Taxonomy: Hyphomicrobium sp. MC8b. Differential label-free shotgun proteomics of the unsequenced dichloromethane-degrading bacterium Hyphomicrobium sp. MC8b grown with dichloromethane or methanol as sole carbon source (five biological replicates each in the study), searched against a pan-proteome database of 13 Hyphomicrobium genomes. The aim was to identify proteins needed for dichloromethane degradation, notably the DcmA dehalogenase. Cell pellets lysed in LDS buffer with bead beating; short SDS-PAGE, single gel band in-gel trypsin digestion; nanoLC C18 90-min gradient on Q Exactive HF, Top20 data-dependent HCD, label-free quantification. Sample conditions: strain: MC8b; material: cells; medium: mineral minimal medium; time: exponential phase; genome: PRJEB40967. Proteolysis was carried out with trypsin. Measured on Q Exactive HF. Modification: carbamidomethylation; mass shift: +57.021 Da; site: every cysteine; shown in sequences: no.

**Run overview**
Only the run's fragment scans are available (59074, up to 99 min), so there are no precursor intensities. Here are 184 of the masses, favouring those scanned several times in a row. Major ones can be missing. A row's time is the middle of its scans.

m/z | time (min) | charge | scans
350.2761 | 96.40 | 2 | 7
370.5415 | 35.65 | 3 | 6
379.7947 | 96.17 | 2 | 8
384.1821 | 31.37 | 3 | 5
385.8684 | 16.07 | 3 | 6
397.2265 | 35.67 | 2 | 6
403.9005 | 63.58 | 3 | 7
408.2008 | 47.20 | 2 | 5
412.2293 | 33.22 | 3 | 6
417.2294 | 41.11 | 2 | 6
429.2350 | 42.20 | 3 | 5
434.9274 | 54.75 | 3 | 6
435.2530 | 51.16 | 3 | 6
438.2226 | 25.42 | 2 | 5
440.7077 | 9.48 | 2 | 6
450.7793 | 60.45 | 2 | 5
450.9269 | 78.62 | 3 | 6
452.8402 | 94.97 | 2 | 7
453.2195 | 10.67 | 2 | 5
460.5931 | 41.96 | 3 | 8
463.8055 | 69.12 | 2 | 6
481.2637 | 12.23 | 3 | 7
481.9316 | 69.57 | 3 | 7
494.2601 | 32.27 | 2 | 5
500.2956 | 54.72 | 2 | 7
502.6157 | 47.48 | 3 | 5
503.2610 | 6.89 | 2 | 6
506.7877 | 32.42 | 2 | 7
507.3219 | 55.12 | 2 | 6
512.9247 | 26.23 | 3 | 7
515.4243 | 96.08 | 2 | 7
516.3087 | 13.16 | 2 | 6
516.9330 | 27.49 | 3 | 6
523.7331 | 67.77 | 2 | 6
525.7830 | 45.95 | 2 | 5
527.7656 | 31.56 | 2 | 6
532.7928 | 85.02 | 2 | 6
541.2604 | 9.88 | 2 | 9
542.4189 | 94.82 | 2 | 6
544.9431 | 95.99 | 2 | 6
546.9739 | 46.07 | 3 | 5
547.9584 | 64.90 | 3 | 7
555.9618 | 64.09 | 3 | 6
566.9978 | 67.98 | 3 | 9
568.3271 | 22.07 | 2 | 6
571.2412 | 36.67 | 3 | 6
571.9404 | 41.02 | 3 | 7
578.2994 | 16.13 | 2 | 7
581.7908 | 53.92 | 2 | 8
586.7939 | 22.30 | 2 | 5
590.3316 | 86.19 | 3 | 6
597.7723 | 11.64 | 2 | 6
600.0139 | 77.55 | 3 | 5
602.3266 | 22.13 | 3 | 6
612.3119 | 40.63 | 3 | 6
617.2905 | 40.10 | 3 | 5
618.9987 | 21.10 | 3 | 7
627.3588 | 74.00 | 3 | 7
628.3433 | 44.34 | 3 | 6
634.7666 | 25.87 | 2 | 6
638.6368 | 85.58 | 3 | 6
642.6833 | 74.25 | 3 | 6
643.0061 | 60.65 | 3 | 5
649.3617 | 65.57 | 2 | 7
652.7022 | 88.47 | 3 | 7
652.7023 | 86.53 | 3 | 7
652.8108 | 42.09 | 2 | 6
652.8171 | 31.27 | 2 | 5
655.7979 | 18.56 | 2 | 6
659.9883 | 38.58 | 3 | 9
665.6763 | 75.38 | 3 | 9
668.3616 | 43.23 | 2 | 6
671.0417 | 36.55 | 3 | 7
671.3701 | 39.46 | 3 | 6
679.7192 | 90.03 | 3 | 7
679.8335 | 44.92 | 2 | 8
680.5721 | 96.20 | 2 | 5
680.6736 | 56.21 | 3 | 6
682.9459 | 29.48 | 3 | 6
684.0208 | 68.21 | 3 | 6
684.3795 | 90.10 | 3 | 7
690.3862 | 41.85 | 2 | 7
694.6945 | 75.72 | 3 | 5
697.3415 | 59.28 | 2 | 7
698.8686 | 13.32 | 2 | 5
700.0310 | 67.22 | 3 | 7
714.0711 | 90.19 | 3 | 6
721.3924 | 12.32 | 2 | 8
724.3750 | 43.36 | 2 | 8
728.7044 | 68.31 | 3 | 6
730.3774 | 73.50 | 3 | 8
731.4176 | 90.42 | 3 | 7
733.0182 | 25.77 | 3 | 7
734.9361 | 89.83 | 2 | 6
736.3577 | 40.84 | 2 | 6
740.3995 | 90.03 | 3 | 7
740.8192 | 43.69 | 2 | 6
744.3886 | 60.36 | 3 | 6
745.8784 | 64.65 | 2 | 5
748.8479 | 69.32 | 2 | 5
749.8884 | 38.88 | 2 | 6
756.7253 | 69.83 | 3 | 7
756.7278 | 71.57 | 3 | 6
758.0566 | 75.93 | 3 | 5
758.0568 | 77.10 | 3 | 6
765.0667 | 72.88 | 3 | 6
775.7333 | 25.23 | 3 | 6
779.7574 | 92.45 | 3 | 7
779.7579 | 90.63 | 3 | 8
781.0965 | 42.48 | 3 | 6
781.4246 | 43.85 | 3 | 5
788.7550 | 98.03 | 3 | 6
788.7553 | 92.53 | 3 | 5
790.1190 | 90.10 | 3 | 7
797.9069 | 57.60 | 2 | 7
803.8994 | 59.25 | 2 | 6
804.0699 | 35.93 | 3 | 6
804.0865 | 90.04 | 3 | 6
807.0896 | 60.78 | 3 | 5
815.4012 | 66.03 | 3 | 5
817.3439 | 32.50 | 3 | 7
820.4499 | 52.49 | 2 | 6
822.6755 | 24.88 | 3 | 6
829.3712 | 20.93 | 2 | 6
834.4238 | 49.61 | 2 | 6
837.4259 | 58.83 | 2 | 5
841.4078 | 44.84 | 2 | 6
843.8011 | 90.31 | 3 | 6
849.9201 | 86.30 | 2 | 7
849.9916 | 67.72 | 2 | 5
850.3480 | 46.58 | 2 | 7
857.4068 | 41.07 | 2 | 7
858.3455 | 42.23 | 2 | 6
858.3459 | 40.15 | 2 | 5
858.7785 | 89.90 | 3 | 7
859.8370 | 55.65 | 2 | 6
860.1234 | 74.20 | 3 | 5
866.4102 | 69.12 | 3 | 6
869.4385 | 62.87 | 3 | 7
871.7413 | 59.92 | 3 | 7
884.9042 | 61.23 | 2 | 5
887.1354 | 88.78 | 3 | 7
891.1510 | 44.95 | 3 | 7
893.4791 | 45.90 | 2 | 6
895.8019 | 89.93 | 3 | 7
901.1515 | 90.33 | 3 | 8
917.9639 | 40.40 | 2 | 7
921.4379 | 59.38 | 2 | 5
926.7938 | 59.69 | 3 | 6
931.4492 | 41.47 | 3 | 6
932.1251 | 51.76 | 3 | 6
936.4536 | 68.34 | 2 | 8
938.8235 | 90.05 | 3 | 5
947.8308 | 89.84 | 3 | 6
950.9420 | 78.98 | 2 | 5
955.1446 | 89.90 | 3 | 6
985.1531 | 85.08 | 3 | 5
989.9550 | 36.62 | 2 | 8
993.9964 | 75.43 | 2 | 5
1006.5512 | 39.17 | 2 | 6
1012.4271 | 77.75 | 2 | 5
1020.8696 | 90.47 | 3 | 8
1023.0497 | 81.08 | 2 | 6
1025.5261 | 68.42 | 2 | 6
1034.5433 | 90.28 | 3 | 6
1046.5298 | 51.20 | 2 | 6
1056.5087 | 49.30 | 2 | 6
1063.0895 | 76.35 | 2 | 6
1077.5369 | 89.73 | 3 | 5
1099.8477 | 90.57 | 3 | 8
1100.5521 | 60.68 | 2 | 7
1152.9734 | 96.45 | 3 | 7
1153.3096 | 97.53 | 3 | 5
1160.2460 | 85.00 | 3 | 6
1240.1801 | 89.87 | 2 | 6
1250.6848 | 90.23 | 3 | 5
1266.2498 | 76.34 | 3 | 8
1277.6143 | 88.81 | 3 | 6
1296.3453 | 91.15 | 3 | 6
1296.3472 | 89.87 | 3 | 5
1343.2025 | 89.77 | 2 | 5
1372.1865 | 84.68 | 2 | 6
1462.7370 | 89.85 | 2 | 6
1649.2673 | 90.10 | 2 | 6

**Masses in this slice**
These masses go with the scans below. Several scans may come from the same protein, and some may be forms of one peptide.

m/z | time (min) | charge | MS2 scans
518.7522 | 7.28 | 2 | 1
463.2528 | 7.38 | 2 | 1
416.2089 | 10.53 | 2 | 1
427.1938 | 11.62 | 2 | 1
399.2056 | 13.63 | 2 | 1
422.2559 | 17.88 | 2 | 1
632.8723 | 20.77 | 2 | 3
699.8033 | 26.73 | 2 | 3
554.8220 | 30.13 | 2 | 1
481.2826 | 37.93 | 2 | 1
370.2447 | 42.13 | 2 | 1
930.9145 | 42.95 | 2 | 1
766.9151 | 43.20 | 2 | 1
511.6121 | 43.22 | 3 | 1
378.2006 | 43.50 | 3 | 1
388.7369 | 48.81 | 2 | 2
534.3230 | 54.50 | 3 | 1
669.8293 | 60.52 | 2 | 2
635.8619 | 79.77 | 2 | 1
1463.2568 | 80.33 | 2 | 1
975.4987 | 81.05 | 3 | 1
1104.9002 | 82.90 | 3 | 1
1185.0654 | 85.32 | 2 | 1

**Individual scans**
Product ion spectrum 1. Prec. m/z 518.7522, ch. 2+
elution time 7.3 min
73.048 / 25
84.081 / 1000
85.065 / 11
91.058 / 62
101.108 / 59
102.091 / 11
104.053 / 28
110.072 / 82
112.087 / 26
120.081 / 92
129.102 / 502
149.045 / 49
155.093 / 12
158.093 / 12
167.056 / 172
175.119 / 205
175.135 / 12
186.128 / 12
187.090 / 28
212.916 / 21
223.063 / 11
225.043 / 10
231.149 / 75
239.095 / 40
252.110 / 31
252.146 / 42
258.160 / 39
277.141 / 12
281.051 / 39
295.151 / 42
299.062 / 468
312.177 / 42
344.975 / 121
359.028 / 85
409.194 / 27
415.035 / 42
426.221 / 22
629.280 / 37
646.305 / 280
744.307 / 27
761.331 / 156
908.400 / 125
Best candidate: KFDGYNHR
Reliability: 99%
Protein: ATP-dependent RNA helicase SUPV3L1/SUV3 (SAMN04488557_3139, A0A1I7NS09, Hyphomicrobium facile)
Fragment annotation: 84.08 is imm K-NH3 | 101.11 is a1+ | 110.07 is imm H | 112.09 is imm R-NH3 | 120.08 is imm F | 158.09 is y1-NH3+ | 175.12 is y1+ | 258.16 is b2-H2O+ | 312.18 is y2+ | 409.19 is y3-NH3+ | 426.22 is y3+ | 629.28 is y5-NH3+ | 646.31 is y5+ | 744.31 is y6-NH3+ | 761.33 is y6+ | 908.40 is y7+

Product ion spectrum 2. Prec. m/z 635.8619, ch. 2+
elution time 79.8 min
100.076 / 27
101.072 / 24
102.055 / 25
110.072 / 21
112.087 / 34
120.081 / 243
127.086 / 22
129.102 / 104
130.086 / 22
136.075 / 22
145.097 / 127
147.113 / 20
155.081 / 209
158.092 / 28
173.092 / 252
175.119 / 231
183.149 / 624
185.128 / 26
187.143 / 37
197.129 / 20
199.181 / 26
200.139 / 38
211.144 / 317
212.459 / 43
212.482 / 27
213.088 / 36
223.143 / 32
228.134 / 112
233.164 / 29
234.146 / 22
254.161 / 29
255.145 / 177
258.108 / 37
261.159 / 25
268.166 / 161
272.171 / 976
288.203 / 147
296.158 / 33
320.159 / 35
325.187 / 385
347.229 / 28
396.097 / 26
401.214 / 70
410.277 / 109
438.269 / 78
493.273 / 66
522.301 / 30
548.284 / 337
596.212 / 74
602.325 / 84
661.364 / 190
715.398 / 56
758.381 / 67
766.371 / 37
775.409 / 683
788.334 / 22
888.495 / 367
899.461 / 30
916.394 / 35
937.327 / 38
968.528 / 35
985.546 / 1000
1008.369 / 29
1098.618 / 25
Best candidate: ATLPLNIFEPR
Reliability: 99%
Protein: Lon N-terminal domain-containing protein (SAMN04488557_3475, A0A1I7NTU1, Hyphomicrobium facile)
Fragment annotation: 102.06 is imm E | 112.09 is imm R-NH3 | 120.08 is imm F | 145.10 is a2+ | 155.08 is b2-H2O+ | 158.09 is y1-NH3+ | 173.09 is b2+ | 175.12 is y1+ | 183.15 is int. LP-CO | 200.14 is int. LN-CO | 211.14 is int. LP | 228.13 is int. LN | 233.16 is int. IF-CO | 254.16 is y2-H2O+ | 255.15 is y2-NH3+ | 261.16 is int. IF | 268.17 is b3-H2O+ | 272.17 is y2+ | 325.19 is int. PLN | 401.21 is y3+ | 438.27 is int. LPLN | 493.27 is y8++ | 548.28 is y4+ | 661.36 is y5+ | 758.38 is y6-NH3+ | 775.41 is y6+ | 888.50 is y7+ | 968.53 is y8-NH3+ | 985.55 is y8+ | 1098.62 is y9+

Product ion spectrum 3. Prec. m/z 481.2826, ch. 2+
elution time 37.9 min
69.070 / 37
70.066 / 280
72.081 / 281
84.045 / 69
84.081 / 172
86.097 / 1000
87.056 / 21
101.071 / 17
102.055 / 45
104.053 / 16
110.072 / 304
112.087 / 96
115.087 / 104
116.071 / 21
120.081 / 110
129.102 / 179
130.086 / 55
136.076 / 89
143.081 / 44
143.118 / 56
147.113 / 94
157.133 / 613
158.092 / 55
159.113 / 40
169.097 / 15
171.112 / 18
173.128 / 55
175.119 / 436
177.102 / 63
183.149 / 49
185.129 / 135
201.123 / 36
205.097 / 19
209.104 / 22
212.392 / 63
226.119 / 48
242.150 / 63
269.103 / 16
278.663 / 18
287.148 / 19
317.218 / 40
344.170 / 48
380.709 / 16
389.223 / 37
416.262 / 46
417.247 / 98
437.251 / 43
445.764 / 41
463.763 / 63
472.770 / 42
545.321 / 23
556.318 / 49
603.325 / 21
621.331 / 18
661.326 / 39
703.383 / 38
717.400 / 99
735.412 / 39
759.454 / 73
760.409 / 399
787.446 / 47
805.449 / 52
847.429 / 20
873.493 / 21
Best candidate: ALGFRLER
Reliability: 98%
Protein: ATP-dependent RNA helicase SUPV3L1/SUV3 (SAMN04488557_3139, A0A1I7NS09, Hyphomicrobium facile)
Fragment annotation: 84.05 is imm E-H2O | 86.10 is imm L/I | 102.06 is imm E | 112.09 is imm R-NH3 | 120.08 is imm F | 143.12 is int. LG-CO | 157.13 is a2+ | 158.09 is y1-NH3+ | 171.11 is int. LG | 175.12 is y1+ | 177.10 is int. GF-CO | 185.13 is b2+ | 205.10 is int. GF | 242.15 is b3+ | 278.66 is y4-NH3++ | 380.71 is y6-NH3++ | 417.25 is y3+ | 437.25 is y7-NH3++ | 445.76 is y7++ | 472.77 is precursor-NH3++ | 545.32 is b5+ | 556.32 is y4-NH3+ | 703.38 is y5-NH3+ | 759.45 is a7+ | 760.41 is y6-NH3+ | 787.45 is b7+ | 873.49 is y7-NH3+

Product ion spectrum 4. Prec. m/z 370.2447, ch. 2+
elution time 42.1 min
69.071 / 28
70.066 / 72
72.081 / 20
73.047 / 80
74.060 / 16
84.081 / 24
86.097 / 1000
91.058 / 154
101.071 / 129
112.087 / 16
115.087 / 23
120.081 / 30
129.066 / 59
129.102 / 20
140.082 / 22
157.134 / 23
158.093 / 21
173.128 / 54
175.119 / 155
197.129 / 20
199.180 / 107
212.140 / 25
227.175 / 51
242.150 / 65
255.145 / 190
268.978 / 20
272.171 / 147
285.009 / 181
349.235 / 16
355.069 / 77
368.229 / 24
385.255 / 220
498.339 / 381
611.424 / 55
Best candidate: GAILLPR
Reliability: 99%
Protein: Lon N-terminal domain-containing protein (SAMN04488557_3475, A0A1I7NTU1, Hyphomicrobium facile)
Fragment annotation: 70.07 is imm P | 86.10 is imm L/I | 101.07 is a2+ | 112.09 is imm R-NH3 | 129.07 is b2+ | 158.09 is y1-NH3+ | 175.12 is y1+ | 199.18 is int. IL-CO | 227.18 is int. IL | 242.15 is b3+ | 255.15 is y2-NH3+ | 272.17 is y2+ | 368.23 is y3-NH3+ | 385.26 is y3+ | 498.34 is y4+ | 611.42 is y5+

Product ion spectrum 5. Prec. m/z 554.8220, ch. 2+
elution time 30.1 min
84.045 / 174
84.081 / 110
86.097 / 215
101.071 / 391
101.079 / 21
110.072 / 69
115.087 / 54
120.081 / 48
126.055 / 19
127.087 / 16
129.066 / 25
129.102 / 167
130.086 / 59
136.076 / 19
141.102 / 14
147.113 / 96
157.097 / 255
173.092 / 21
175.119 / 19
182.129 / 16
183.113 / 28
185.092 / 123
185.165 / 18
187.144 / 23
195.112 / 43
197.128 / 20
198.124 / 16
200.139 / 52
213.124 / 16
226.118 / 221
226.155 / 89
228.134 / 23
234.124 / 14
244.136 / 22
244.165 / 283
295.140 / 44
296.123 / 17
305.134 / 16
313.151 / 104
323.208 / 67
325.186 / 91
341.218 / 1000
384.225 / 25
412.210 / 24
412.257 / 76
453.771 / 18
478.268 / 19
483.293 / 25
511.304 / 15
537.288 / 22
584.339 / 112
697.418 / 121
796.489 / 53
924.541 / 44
Best candidate: SPQVITAAPPK
Reliability: 99%
Protein: ATP-dependent RNA helicase SUPV3L1/SUV3 (SAMN04488557_3139, A0A1I7NS09, Hyphomicrobium facile)
Fragment annotation: 84.05 is imm Q-NH3 | 84.08 is imm K-NH3 | 86.10 is imm L/I | 101.07 is imm Q | 129.10 is y1-H2O+ | 130.09 is y1-NH3+ | 147.11 is y1+ | 157.10 is a2+ | 173.09 is int. TA | 185.09 is b2+ | 195.11 is int. PP | 198.12 is int. PQ-CO | 200.14 is int. QV-CO | 226.12 is int. PQ | 226.16 is y2-H2O+ | 228.13 is int. QV | 244.17 is y2+ | 295.14 is b3-H2O+ | 296.12 is b3-NH3+ | 313.15 is b3+ | 323.21 is y3-H2O+ | 325.19 is int. PQV | 341.22 is y3+ | 412.26 is y4+ | 453.77 is y9-H2O++ | 483.29 is y5+ | 511.30 is y10++ | 584.34 is y6+ | 697.42 is y7+ | 796.49 is y8+ | 924.54 is y9+

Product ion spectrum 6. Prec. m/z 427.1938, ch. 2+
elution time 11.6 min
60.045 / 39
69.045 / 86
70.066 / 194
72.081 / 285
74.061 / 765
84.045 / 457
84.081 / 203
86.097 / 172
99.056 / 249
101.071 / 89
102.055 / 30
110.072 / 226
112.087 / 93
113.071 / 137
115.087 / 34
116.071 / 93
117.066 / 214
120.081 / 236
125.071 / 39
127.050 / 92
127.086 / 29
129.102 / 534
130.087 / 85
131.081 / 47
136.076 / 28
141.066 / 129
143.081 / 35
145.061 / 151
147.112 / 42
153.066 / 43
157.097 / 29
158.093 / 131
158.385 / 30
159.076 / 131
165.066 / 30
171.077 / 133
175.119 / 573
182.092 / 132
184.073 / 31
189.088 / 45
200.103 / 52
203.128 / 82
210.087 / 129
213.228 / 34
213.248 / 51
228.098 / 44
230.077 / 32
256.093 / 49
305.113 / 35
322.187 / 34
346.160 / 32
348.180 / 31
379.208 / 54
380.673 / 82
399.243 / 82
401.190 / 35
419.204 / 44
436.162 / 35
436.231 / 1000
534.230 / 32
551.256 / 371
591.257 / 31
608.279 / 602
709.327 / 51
Best candidate: GSTGDGGFR
Reliability: 99%
Protein: ATP-dependent RNA helicase SUPV3L1/SUV3 (SAMN04488557_3139, A0A1I7NS09, Hyphomicrobium facile)
Fragment annotation: 60.05 is imm S | 74.06 is imm T | 112.09 is imm R-NH3 | 117.07 is a2+ | 120.08 is imm F | 127.05 is b2-H2O+ | 131.08 is int. TG-CO | 141.07 is int. TG-H2O | 145.06 is b2+ | 158.09 is y1-NH3+ | 159.08 is int. TG | 171.08 is int. ST-H2O | 175.12 is y1+ | 189.09 is int. ST | 228.10 is b3-H2O+ | 230.08 is int. GDG | 322.19 is y2+ | 346.16 is y7-H2O++ | 379.21 is y3+ | 419.20 is y4-NH3+ | 436.23 is y4+ | 534.23 is y5-NH3+ | 551.26 is y5+ | 591.26 is y6-NH3+ | 608.28 is y6+ | 709.33 is y7+

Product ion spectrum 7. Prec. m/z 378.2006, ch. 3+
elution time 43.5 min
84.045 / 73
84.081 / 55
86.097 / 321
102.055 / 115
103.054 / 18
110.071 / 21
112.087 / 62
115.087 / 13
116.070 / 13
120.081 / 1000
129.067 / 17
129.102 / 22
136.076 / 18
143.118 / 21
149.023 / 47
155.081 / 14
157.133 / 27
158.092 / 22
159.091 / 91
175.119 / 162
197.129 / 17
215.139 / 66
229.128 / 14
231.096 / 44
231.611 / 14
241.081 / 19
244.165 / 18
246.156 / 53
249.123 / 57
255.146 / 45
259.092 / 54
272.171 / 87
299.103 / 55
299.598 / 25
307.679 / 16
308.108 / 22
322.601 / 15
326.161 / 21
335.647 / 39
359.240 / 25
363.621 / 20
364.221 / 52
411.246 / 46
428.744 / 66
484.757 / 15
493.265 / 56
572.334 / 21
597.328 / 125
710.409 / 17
Best candidate: FEEIWRPR
Reliability: 95%
Protein: ATP-dependent RNA helicase SUPV3L1/SUV3 (SAMN04488557_3139, A0A1I7NS09, Hyphomicrobium facile)
Fragment annotation: 84.05 is imm E-H2O | 86.10 is imm L/I | 102.06 is imm E | 112.09 is imm R-NH3 | 120.08 is imm F | 158.09 is y1-NH3+ | 159.09 is imm W | 175.12 is y1+ | 231.10 is int. EE-CO | 241.08 is int. EE-H2O | 249.12 is a2+ | 255.15 is y2-NH3+ | 259.09 is int. EE | 272.17 is y2+ | 307.68 is y4++ | 364.22 is y5++ | 411.25 is y3-NH3+ | 428.74 is y6++ | 493.27 is y7++ | 597.33 is y4-NH3+ | 710.41 is y5-NH3+

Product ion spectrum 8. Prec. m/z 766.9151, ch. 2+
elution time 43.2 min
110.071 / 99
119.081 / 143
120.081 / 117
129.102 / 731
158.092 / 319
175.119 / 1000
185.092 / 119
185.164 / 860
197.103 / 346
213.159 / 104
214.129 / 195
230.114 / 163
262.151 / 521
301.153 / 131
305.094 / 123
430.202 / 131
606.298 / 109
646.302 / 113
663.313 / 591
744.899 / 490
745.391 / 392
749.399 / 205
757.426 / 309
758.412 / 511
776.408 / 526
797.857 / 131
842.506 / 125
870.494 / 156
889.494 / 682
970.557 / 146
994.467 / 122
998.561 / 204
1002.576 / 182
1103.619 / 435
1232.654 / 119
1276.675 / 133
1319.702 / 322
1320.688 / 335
Best candidate: GRSETLLLGAQTMR
Reliability: 99%
Protein: ATP-dependent RNA helicase SUPV3L1/SUV3 (SAMN04488557_3139, A0A1I7NS09, Hyphomicrobium facile)
Fragment annotation: 158.09 is y1-NH3+ | 175.12 is y1+ | 197.10 is b2-NH3+ | 214.13 is b2+ | 230.11 is int. QT | 430.20 is b4+ | 606.30 is y5+ | 646.30 is y6-NH3+ | 663.31 is y6+ | 757.43 is b7+ | 758.41 is precursor-NH3++ | 776.41 is y7+ | 842.51 is a8+ | 870.49 is b8+ | 889.49 is y8+ | 998.56 is b10+ | 1002.58 is y9+ | 1103.62 is y10+ | 1232.65 is y11+ | 1319.70 is y12+

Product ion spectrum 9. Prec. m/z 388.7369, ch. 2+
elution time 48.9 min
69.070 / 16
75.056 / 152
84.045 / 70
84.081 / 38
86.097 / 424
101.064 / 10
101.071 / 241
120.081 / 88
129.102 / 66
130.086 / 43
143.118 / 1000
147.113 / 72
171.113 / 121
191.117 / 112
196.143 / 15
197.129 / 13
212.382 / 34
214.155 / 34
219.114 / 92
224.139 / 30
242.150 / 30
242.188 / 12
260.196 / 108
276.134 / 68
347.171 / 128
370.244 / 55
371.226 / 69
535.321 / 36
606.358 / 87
Best candidate: GIAFQLK
Reliability: 60%
Protein: ATP-dependent RNA helicase SUPV3L1/SUV3 (SAMN04488557_3139, A0A1I7NS09, Hyphomicrobium facile), if the peptide is right
Fragment annotation: 84.05 is imm Q-NH3 | 84.08 is imm K-NH3 | 86.10 is imm L/I | 101.07 is imm Q | 120.08 is imm F | 129.10 is y1-H2O+ | 130.09 is y1-NH3+ | 143.12 is a2+ | 147.11 is y1+ | 171.11 is b2+ | 191.12 is int. AF-CO | 214.16 is a3+ | 219.11 is int. AF | 224.14 is b3-H2O+ | 242.15 is b3+ | 242.19 is y2-H2O+ | 260.20 is y2+ | 276.13 is int. FQ | 347.17 is int. AFQ | 370.24 is y3-H2O+ | 371.23 is y3-NH3+ | 535.32 is y4+ | 606.36 is y5+

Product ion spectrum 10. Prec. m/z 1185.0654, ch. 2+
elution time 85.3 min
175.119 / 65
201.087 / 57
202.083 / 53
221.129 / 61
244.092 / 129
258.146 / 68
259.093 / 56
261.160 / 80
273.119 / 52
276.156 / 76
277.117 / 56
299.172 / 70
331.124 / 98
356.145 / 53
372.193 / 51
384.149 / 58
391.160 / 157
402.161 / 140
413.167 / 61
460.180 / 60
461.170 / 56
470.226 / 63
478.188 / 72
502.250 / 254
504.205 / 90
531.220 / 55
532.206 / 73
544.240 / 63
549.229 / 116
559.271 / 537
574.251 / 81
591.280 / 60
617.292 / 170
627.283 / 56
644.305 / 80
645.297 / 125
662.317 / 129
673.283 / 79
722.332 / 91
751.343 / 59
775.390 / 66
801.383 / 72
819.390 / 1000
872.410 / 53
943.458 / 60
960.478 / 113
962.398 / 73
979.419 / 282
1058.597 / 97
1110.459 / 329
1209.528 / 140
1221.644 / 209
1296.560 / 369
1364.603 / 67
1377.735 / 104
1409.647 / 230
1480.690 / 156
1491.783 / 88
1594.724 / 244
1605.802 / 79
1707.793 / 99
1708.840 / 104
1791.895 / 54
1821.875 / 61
Best candidate: ASNEFLINALSVMCPYGPEEK
Reliability: 99%
Protein: Lon N-terminal domain-containing protein (SAMN04488557_3475, A0A1I7NTU1, Hyphomicrobium facile)
Fragment annotation: 202.08 is int. SN | 244.09 is int. NE | 258.15 is y2-H2O+ | 259.09 is int. EE | 261.16 is int. FL | 273.12 is b3+ | 276.16 is y2+ | 277.12 is int. EF | 299.17 is int. INA | 331.12 is int. SNE | 356.15 is int. PEE | 384.15 is b4-H2O+ | 391.16 is int. NEF | 402.16 is b4+ | 413.17 is int. GPEE | 502.25 is y4+ | 531.22 is b5-H2O+ | 532.21 is b5-NH3+ | 544.24 is int. PYGPE | 549.23 is b5+ | 559.27 is y5+ | 644.31 is b6-H2O+ | 662.32 is b6+ | 673.28 is int. PYGPEE | 722.33 is y6+ | 775.39 is b7+ | 801.38 is y7-H2O+ | 819.39 is y7+ | 872.41 is b8-NH3+ | 943.46 is b9-NH3+ | 960.48 is b9+ | 962.40 is y8-NH3+ | 979.42 is y8+ | 1110.46 is y9+ | 1209.53 is y10+ | 1296.56 is y11+ | 1409.65 is y12+ | 1480.69 is y13+ | 1594.72 is y14+ | 1707.79 is y15+

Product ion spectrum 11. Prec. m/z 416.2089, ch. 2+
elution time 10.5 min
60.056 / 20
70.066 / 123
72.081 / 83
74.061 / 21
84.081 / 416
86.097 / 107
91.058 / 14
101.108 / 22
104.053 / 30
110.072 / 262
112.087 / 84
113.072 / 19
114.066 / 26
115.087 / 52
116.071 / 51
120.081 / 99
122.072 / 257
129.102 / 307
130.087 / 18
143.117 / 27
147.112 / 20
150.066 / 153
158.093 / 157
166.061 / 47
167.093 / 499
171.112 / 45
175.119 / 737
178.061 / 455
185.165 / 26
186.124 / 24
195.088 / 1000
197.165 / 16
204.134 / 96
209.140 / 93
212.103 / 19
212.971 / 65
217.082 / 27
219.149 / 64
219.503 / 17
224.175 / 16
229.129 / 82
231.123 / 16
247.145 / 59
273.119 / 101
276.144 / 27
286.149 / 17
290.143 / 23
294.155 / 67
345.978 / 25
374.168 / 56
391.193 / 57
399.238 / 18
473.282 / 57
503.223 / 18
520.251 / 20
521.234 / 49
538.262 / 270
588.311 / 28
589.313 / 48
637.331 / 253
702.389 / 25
Best candidate: GHVFTDR
Reliability: 99%
Protein: ATP-dependent RNA helicase SUPV3L1/SUV3 (SAMN04488557_3139, A0A1I7NS09, Hyphomicrobium facile)
Fragment annotation: 72.08 is imm V | 74.06 is imm T | 110.07 is imm H | 112.09 is imm R-NH3 | 120.08 is imm F | 158.09 is y1-NH3+ | 167.09 is a2+ | 175.12 is y1+ | 195.09 is b2+ | 217.08 is int. TD | 219.15 is int. VF-CO | 247.15 is int. VF | 273.12 is y2-NH3+ | 276.14 is b3-H2O+ | 290.14 is y2+ | 294.16 is b3+ | 374.17 is y3-NH3+ | 391.19 is y3+ | 520.25 is y4-H2O+ | 521.23 is y4-NH3+ | 538.26 is y4+ | 637.33 is y5+

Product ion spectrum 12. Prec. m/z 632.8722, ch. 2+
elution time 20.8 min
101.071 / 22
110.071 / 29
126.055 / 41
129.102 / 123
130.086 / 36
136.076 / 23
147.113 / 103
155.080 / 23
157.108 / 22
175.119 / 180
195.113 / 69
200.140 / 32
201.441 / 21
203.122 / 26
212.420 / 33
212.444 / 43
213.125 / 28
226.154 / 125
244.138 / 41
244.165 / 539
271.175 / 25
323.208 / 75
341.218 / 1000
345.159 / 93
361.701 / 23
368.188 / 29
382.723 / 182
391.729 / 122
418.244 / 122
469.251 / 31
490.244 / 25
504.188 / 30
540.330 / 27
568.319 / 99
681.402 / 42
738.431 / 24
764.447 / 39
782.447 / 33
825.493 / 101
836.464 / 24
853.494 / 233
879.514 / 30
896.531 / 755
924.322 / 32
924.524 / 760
Compared with scan 5, the neutral mass is about 156.10 Da heavier. The peaks in common include that scan's y1+, y2+ and y3+. Shifted by that mass: scan 5's b3+ to 469.25 (b4+ here).
Best candidate: RSPQVITAAPPK
Reliability: 99%
Protein: ATP-dependent RNA helicase SUPV3L1/SUV3 (SAMN04488557_3139, A0A1I7NS09, Hyphomicrobium facile)
Fragment annotation: 101.07 is imm Q | 129.10 is y1-H2O+ | 130.09 is y1-NH3+ | 147.11 is y1+ | 195.11 is int. PP | 226.15 is y2-H2O+ | 244.14 is b2+ | 244.17 is y2+ | 323.21 is y3-H2O+ | 341.22 is y3+ | 382.72 is b7-H2O++ | 391.73 is b7++ | 418.24 is b8-H2O++ | 469.25 is b4+ | 568.32 is b5+ | 681.40 is b6+ | 764.45 is b7-H2O+ | 782.45 is b7+ | 825.49 is a8+ | 836.46 is b8-NH3+ | 853.49 is b8+ | 896.53 is a9+ | 924.52 is b9+

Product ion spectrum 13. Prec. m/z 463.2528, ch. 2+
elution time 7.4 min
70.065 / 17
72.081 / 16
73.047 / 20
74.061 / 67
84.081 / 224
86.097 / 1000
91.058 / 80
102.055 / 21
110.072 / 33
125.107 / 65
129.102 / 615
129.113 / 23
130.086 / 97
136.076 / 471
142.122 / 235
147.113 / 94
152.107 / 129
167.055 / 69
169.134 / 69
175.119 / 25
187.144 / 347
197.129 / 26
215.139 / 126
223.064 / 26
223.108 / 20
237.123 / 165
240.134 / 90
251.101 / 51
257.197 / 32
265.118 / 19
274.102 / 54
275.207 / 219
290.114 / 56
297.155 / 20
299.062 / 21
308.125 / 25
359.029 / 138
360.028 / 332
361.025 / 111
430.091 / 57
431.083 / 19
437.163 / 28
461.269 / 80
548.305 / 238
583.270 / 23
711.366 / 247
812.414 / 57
Best candidate: LTYSGEKK
Reliability: 99%
Protein: ATP-dependent RNA helicase SUPV3L1/SUV3 (SAMN04488557_3139, A0A1I7NS09, Hyphomicrobium facile)
Fragment annotation: 74.06 is imm T | 84.08 is imm K-NH3 | 86.10 is imm L/I | 102.06 is imm E | 129.10 is y1-H2O+ | 130.09 is y1-NH3+ | 136.08 is imm Y | 147.11 is y1+ | 187.14 is a2+ | 197.13 is b2-H2O+ | 215.14 is b2+ | 223.11 is int. YS-CO | 237.12 is int. TY-CO | 251.10 is int. YS | 257.20 is y2-H2O+ | 265.12 is int. TY | 274.10 is int. SGE | 275.21 is y2+ | 290.11 is int. YSG-H2O | 308.13 is int. YSG | 437.16 is int. YSGE | 461.27 is y4+ | 548.31 is y5+ | 711.37 is y6+ | 812.41 is y7+

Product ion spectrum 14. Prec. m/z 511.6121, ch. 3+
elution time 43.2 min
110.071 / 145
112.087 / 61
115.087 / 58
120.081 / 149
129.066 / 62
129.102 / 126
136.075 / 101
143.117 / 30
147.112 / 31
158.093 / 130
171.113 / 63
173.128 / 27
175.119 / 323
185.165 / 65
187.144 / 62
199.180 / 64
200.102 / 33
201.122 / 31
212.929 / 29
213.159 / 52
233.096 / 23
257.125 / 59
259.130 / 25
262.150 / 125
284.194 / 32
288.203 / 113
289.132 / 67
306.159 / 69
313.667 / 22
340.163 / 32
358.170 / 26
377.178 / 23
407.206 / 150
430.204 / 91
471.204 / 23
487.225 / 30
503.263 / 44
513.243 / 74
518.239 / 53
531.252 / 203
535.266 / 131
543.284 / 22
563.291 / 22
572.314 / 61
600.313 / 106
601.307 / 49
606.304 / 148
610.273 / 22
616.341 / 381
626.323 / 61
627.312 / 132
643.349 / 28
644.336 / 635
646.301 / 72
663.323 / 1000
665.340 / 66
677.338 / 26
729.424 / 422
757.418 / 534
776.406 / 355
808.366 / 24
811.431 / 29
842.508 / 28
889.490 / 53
Same neutral mass as scan 8, at another charge and at about the same time. The peaks in common include scan 8's b4+, b7+, y1+, y5+, y6+, y7+ and y8+.
Best candidate: GRSETLLLGAQTMR
Reliability: 99%
Protein: ATP-dependent RNA helicase SUPV3L1/SUV3 (SAMN04488557_3139, A0A1I7NS09, Hyphomicrobium facile)
Fragment annotation: 112.09 is imm R-NH3 | 129.07 is int. GA | 143.12 is int. LG-CO | 158.09 is y1-NH3+ | 171.11 is int. LG | 175.12 is y1+ | 200.10 is int. AQ | 233.10 is int. TM | 257.13 is b5-H2O++ | 259.13 is y4-H2O++ | 284.19 is int. LLG | 289.13 is y2-NH3+ | 306.16 is y2+ | 313.67 is b6-H2O++ | 358.17 is int. GAQT | 407.21 is y3+ | 430.20 is b4+ | 513.24 is b5-H2O+ | 518.24 is y4-NH3+ | 531.25 is b5+ | 535.27 is y4+ | 606.30 is y5+ | 616.34 is a6+ | 626.32 is b6-H2O+ | 627.31 is b6-NH3+ | 644.34 is b6+ | 646.30 is y6-NH3+ | 663.32 is y6+ | 729.42 is a7+ | 757.42 is b7+ | 776.41 is y7+ | 889.49 is y8+

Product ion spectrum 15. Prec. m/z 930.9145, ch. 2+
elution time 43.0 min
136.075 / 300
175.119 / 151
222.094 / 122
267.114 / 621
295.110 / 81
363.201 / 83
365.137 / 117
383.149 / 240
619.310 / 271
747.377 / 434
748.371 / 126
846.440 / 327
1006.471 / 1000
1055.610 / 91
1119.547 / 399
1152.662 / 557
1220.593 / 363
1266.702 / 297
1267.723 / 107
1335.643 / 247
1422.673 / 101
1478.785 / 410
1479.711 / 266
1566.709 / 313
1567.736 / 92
Best candidate: MYSGSDTLCVQNAATSR
Reliability: 99%
Protein: 2,4-dienoyl-CoA reductase (SAMN04488557_1483, A0A1I7NBP9, Hyphomicrobium facile)
Fragment annotation: 136.08 is imm Y | 175.12 is y1+ | 267.11 is a2+ | 295.11 is b2+ | 363.20 is y3+ | 619.31 is y6+ | 747.38 is y7+ | 846.44 is y8+ | 1006.47 is y9+ | 1119.55 is y10+ | 1220.59 is y11+ | 1335.64 is y12+ | 1422.67 is y13+ | 1479.71 is y14+ | 1566.71 is y15+

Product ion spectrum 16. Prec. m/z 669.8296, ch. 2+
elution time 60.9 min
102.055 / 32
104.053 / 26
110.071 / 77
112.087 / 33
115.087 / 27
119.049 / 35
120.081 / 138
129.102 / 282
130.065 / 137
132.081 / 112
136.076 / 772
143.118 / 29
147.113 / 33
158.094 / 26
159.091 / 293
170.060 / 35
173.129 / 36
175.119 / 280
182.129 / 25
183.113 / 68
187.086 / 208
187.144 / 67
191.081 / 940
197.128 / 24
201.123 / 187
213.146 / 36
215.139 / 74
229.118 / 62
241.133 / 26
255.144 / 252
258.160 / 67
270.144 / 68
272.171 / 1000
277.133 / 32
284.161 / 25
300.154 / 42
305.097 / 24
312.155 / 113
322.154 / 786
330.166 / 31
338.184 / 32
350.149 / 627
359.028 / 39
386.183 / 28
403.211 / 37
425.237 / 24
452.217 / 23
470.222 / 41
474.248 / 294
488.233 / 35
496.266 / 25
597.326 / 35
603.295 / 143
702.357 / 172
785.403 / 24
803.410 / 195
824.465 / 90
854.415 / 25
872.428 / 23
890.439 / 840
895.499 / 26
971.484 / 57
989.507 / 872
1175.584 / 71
Best candidate: YWVSTVEAMPR
Reliability: 99%
Protein: ATP-dependent RNA helicase SUPV3L1/SUV3 (SAMN04488557_3139, A0A1I7NS09, Hyphomicrobium facile)
Fragment annotation: 102.06 is imm E | 104.05 is imm M | 112.09 is imm R-NH3 | 136.08 is imm Y | 158.09 is y1-NH3+ | 159.09 is imm W | 173.13 is int. TV-CO | 175.12 is y1+ | 183.11 is int. TV-H2O | 201.12 is int. TV | 229.12 is int. VE | 255.14 is y2-NH3+ | 272.17 is y2+ | 300.15 is int. VEA | 312.16 is int. TVE-H2O | 322.15 is a2+ | 330.17 is int. TVE | 350.15 is b2+ | 386.18 is y3-NH3+ | 403.21 is y3+ | 474.25 is y4+ | 603.30 is y5+ | 702.36 is y6+ | 785.40 is y7-H2O+ | 803.41 is y7+ | 872.43 is y8-H2O+ | 890.44 is y8+ | 989.51 is y9+ | 1175.58 is y10+

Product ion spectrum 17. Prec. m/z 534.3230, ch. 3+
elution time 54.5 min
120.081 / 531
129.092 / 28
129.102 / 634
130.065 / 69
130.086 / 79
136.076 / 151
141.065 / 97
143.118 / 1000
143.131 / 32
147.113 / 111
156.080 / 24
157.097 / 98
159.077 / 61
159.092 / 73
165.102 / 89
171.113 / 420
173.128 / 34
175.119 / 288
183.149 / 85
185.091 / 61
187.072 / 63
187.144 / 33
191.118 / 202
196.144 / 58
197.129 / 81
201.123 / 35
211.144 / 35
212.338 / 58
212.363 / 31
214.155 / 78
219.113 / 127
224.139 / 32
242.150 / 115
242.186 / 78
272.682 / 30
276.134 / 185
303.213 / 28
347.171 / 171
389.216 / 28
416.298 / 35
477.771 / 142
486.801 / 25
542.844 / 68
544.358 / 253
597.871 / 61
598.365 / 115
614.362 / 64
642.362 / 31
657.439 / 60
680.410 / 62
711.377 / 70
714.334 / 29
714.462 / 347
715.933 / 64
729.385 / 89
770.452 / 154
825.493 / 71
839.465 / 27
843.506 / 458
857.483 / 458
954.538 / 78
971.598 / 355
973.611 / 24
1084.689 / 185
Best candidate: GIAFQLKEGLGALKR
Reliability: 99%
Protein: ATP-dependent RNA helicase SUPV3L1/SUV3 (SAMN04488557_3139, A0A1I7NS09, Hyphomicrobium facile)
Fragment annotation: 120.08 is imm F | 143.12 is a2+ | 159.08 is int. EG-CO | 171.11 is b2+ | 175.12 is y1+ | 187.07 is int. EG | 191.12 is int. AF-CO | 214.16 is a3+ | 219.11 is int. AF | 224.14 is b3-H2O+ | 242.15 is b3+ | 242.19 is int. LK | 272.68 is y5++ | 276.13 is int. FQ | 303.21 is y2+ | 347.17 is int. AFQ | 389.22 is b4+ | 416.30 is y3+ | 542.84 is y10++ | 544.36 is y5+ | 597.87 is y11-H2O++ | 598.37 is y11-NH3++ | 657.44 is y6+ | 680.41 is y12++ | 714.46 is y7+ | 715.93 is y13++ | 825.49 is y8-H2O+ | 843.51 is y8+ | 971.60 is y9+ | 1084.69 is y10+

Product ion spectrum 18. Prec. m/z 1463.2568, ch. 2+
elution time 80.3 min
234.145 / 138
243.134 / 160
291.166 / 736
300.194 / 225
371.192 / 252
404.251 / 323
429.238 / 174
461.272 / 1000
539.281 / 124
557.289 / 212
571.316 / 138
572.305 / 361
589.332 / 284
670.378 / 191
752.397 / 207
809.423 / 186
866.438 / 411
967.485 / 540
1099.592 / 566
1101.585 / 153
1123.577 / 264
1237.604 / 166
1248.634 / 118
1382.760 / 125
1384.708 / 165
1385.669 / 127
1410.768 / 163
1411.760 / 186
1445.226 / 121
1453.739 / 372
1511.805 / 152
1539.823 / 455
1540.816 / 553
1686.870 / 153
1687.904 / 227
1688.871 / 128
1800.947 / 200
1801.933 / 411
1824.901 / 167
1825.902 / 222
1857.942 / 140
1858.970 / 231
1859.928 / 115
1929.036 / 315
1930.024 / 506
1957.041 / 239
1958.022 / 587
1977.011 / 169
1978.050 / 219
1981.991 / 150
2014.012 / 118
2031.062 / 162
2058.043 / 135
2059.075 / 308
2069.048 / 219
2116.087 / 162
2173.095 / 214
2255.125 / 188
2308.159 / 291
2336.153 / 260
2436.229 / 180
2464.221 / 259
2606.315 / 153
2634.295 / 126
Best candidate: SVIEQLWSRPTLEFN(+0.98)GVTGGYQGIGSK via the M+1 peak
Reliability: 90%
Fragment annotation: 234.15 is y2+ | 243.13 is int. IE | 291.17 is y3+ | 300.19 is b3+ | 371.19 is int. IEQ | 404.25 is y4+ | 429.24 is b4+ | 461.27 is y5+ | 539.28 is b5-H2O+ | 557.29 is b5+ | 571.32 is y6-H2O+ | 572.31 is y6-NH3+ | 589.33 is y6+ | 670.38 is b6+ | 752.40 is y7+ | 809.42 is y8+ | 866.44 is y9+ | 967.49 is y10+ | 1099.59 is b9+ | 1123.58 is y12+ | 1248.63 is y23++ | 1385.67 is y14+ | 1410.77 is b12+ | 1411.76 is b12+ isotope | 1453.74 is precursor-H2O++ | 1539.82 is b13+ | 1540.82 is b13+ isotope | 1686.87 is b14+ | 1801.93 is b15+ | 1825.90 is y18+ | 1958.02 is b17+ | 1981.99 is y19+ | 2031.06 is a18+ | 2059.08 is b18+ | 2069.05 is y20+ | 2116.09 is b19+ | 2173.10 is b20+ | 2255.13 is y21+ | 2308.16 is a21+ | 2336.15 is b21+ | 2436.23 is a22+ | 2464.22 is b22+ | 2606.32 is a24+ | 2634.30 is b24+

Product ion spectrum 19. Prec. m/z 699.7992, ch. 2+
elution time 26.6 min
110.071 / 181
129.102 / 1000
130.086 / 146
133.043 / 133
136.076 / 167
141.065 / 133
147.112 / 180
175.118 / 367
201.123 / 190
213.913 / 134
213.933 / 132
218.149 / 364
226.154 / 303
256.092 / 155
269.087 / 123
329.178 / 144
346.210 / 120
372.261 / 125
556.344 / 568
Best candidate: none found

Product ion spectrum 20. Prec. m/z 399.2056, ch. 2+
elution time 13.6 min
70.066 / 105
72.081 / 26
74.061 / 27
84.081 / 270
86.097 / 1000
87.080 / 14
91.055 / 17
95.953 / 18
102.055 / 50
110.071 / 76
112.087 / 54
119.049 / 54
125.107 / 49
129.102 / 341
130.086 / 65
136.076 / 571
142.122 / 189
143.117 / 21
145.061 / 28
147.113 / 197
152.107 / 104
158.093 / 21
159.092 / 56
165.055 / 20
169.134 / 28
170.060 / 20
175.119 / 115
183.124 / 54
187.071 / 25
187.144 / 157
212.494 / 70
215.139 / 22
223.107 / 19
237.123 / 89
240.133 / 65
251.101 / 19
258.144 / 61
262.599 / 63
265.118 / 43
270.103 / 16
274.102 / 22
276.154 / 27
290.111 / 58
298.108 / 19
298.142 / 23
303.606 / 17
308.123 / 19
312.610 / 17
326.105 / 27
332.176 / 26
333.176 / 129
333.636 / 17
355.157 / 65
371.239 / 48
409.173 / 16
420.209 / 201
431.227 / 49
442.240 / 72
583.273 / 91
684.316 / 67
Against scan 13, the neutral mass is about 128.09 Da lighter. The peaks in common include scan 13's b2+ and y1+. Moved by the same mass: that scan's y4+ to 333.18 (y3+ here), y5+ to 420.21 (y4+ here), y6+ to 583.27 (y5+ here), y7+ to 684.32 (y6+ here).
Best candidate: LTYSGEK
Reliability: 99%
Protein: ATP-dependent RNA helicase SUPV3L1/SUV3 (SAMN04488557_3139, A0A1I7NS09, Hyphomicrobium facile)
Fragment annotation: 74.06 is imm T | 84.08 is imm K-NH3 | 86.10 is imm L/I | 102.06 is imm E | 129.10 is y1-H2O+ | 130.09 is y1-NH3+ | 136.08 is imm Y | 145.06 is int. SG | 147.11 is y1+ | 187.07 is int. GE | 187.14 is a2+ | 215.14 is b2+ | 223.11 is int. YS-CO | 237.12 is int. TY-CO | 251.10 is int. YS | 258.14 is y2-H2O+ | 265.12 is int. TY | 274.10 is int. SGE | 276.15 is y2+ | 290.11 is int. YSG-H2O | 308.12 is int. YSG | 333.18 is y3+ | 409.17 is int. TYSG | 420.21 is y4+ | 583.27 is y5+ | 684.32 is y6+

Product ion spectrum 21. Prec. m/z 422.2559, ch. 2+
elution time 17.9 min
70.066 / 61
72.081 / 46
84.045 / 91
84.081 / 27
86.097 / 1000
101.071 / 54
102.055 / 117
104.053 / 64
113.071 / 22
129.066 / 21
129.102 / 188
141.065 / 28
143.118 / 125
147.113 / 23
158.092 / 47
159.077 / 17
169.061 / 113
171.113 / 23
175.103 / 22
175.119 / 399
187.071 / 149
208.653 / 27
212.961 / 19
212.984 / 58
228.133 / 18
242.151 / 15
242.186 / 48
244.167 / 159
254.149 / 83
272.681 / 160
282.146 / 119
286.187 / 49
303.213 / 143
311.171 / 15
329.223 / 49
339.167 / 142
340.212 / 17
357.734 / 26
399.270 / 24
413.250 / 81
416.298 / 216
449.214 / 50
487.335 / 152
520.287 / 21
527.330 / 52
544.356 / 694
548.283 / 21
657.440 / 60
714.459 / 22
Relative to scan 17, this peptide measures about 757.45 Da lighter. Shared peaks include scan 17's y1+, y2+, y3+, y5+, y5++, y6+ and y7+.
Best candidate: EGLGALKR
Reliability: 99%
Protein: ATP-dependent RNA helicase SUPV3L1/SUV3 (SAMN04488557_3139, A0A1I7NS09, Hyphomicrobium facile)
Fragment annotation: 84.05 is imm E-H2O | 84.08 is imm K-NH3 | 86.10 is imm L/I | 101.07 is int. GA-CO | 102.06 is a1+ | 129.07 is int. GA | 143.12 is int. GL-CO | 158.09 is y1-NH3+ | 159.08 is a2+ | 169.06 is b2-H2O+ | 171.11 is int. GL | 175.12 is y1+ | 187.07 is b2+ | 228.13 is int. GLG | 242.15 is int. LGA | 242.19 is int. LK | 272.68 is y5++ | 282.15 is b3-H2O+ | 286.19 is y2-NH3+ | 303.21 is y2+ | 329.22 is y6++ | 339.17 is b4-H2O+ | 357.73 is y7++ | 399.27 is y3-NH3+ | 413.25 is precursor-H2O++ | 416.30 is y3+ | 487.34 is y4+ | 527.33 is y5-NH3+ | 544.36 is y5+ | 657.44 is y6+ | 714.46 is y7+

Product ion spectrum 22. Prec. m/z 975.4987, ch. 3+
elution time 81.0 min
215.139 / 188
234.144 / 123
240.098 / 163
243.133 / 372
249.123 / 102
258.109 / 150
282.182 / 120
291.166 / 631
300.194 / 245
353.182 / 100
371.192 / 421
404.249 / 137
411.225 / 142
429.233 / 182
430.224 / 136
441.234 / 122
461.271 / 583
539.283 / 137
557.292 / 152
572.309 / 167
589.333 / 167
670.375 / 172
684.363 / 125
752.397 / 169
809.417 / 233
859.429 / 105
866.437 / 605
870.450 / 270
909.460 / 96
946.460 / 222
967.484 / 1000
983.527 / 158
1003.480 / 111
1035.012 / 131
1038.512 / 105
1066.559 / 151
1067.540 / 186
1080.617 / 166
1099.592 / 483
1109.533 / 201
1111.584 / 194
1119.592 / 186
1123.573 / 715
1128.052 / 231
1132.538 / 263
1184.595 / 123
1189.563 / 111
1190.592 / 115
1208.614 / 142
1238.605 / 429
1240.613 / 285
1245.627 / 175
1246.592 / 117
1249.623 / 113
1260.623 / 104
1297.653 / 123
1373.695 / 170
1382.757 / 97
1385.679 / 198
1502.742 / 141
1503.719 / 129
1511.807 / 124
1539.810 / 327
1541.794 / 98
Best candidate: SVIEQLWSRPTLEFN(+0.98)GVTGGYQGIGSK
Reliability: 99%
Fragment annotation: 215.14 is int. TL | 234.14 is y2+ | 240.10 is int. EQ-H2O | 243.13 is int. IE | 258.11 is int. EQ | 282.18 is b3-H2O+ | 291.17 is y3+ | 300.19 is b3+ | 353.18 is int. IEQ-H2O | 371.19 is int. IEQ | 404.25 is y4+ | 411.23 is b4-H2O+ | 429.23 is b4+ | 441.23 is int. PTLE | 461.27 is y5+ | 539.28 is b5-H2O+ | 557.29 is b5+ | 572.31 is y6-NH3+ | 589.33 is y6+ | 670.38 is b6+ | 752.40 is y7+ | 809.42 is y8+ | 866.44 is y9+ | 967.48 is y10+ | 1035.01 is y20++ | 1066.56 is y11+ | 1099.59 is b9+ | 1123.57 is y12+ | 1128.05 is y21++ | 1184.60 is y22++ | 1238.61 is y13+ | 1385.68 is y14+ | 1539.81 is b13+

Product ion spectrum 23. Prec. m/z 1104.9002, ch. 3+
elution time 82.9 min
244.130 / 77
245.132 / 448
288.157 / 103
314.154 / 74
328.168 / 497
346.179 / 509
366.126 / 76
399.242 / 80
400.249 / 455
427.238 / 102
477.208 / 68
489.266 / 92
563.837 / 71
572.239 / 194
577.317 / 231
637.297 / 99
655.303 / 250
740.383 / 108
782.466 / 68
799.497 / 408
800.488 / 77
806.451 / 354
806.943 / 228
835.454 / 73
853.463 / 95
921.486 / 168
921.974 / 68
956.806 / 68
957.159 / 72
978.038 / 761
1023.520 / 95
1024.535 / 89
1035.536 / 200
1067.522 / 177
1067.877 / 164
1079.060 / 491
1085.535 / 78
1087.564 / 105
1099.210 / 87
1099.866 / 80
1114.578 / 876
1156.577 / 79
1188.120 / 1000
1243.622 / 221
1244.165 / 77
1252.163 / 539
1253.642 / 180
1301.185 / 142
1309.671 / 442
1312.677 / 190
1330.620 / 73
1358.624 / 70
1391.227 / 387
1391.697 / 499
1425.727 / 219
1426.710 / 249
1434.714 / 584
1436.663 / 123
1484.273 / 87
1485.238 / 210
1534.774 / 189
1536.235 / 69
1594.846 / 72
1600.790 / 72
Best candidate: no peptide assigned

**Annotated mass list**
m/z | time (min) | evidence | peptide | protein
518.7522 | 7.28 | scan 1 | KFDGYNHR | ATP-dependent RNA helicase SUPV3L1/SUV3 (A0A1I7NS09)
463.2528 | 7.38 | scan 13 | LTYSGEKK | ATP-dependent RNA helicase SUPV3L1/SUV3 (A0A1I7NS09)
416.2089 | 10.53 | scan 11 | GHVFTDR | ATP-dependent RNA helicase SUPV3L1/SUV3 (A0A1I7NS09)
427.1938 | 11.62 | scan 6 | GSTGDGGFR | ATP-dependent RNA helicase SUPV3L1/SUV3 (A0A1I7NS09)
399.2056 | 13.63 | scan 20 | LTYSGEK | ATP-dependent RNA helicase SUPV3L1/SUV3 (A0A1I7NS09)
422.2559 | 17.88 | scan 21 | EGLGALKR | ATP-dependent RNA helicase SUPV3L1/SUV3 (A0A1I7NS09)
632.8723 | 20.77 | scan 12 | RSPQVITAAPPK | ATP-dependent RNA helicase SUPV3L1/SUV3 (A0A1I7NS09)
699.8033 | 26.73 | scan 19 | unknown | -
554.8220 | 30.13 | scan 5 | SPQVITAAPPK | ATP-dependent RNA helicase SUPV3L1/SUV3 (A0A1I7NS09)
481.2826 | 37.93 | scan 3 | ALGFRLER | ATP-dependent RNA helicase SUPV3L1/SUV3 (A0A1I7NS09)
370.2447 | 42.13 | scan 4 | GAILLPR | Lon N-terminal domain-containing protein (A0A1I7NTU1)
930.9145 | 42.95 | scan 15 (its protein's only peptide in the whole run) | MYSGSDTLCVQNAATSR | 2,4-dienoyl-CoA reductase (A0A1I7NBP9) (rests on one peptide)
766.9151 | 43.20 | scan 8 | GRSETLLLGAQTMR | ATP-dependent RNA helicase SUPV3L1/SUV3 (A0A1I7NS09)
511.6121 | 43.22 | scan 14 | GRSETLLLGAQTMR | ATP-dependent RNA helicase SUPV3L1/SUV3 (A0A1I7NS09)
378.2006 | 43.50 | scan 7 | FEEIWRPR | ATP-dependent RNA helicase SUPV3L1/SUV3 (A0A1I7NS09)
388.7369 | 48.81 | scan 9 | GIAFQLK (uncertain) | ATP-dependent RNA helicase SUPV3L1/SUV3 (A0A1I7NS09), if the peptide is right
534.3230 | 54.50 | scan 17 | GIAFQLKEGLGALKR | ATP-dependent RNA helicase SUPV3L1/SUV3 (A0A1I7NS09)
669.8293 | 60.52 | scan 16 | YWVSTVEAMPR | ATP-dependent RNA helicase SUPV3L1/SUV3 (A0A1I7NS09)
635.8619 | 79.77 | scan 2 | ATLPLNIFEPR | Lon N-terminal domain-containing protein (A0A1I7NTU1)
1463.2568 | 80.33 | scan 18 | SVIEQLWSRPTLEFN(+0.98)GVTGGYQGIGSK via the M+1 peak | -
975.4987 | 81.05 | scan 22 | SVIEQLWSRPTLEFN(+0.98)GVTGGYQGIGSK | -
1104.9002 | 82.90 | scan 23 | unknown | -
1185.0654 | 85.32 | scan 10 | ASNEFLINALSVMCPYGPEEK | Lon N-terminal domain-containing protein (A0A1I7NTU1)

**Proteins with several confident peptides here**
- Scans 1, 3, 5, 6, 7, 8, 11, 12, 13, 14, 16, 17, 20 and 21: 13 peptides of ATP-dependent RNA helicase SUPV3L1/SUV3 (SAMN04488557_3139, A0A1I7NS09, Hyphomicrobium facile). These scans cover residues 79-89, 110-116, 122-135, 156-163, 246-253, 635-649, 774-782, 804-811, 897-904 and 1019-1030 of its 1060 residues. Scan 9 may belong here too.
- Scans 2, 4 and 10: 3 peptides of Lon N-terminal domain-containing protein (SAMN04488557_3475, A0A1I7NTU1, Hyphomicrobium facile). These scans cover residues 24-41 and 172-192 of its 227 residues.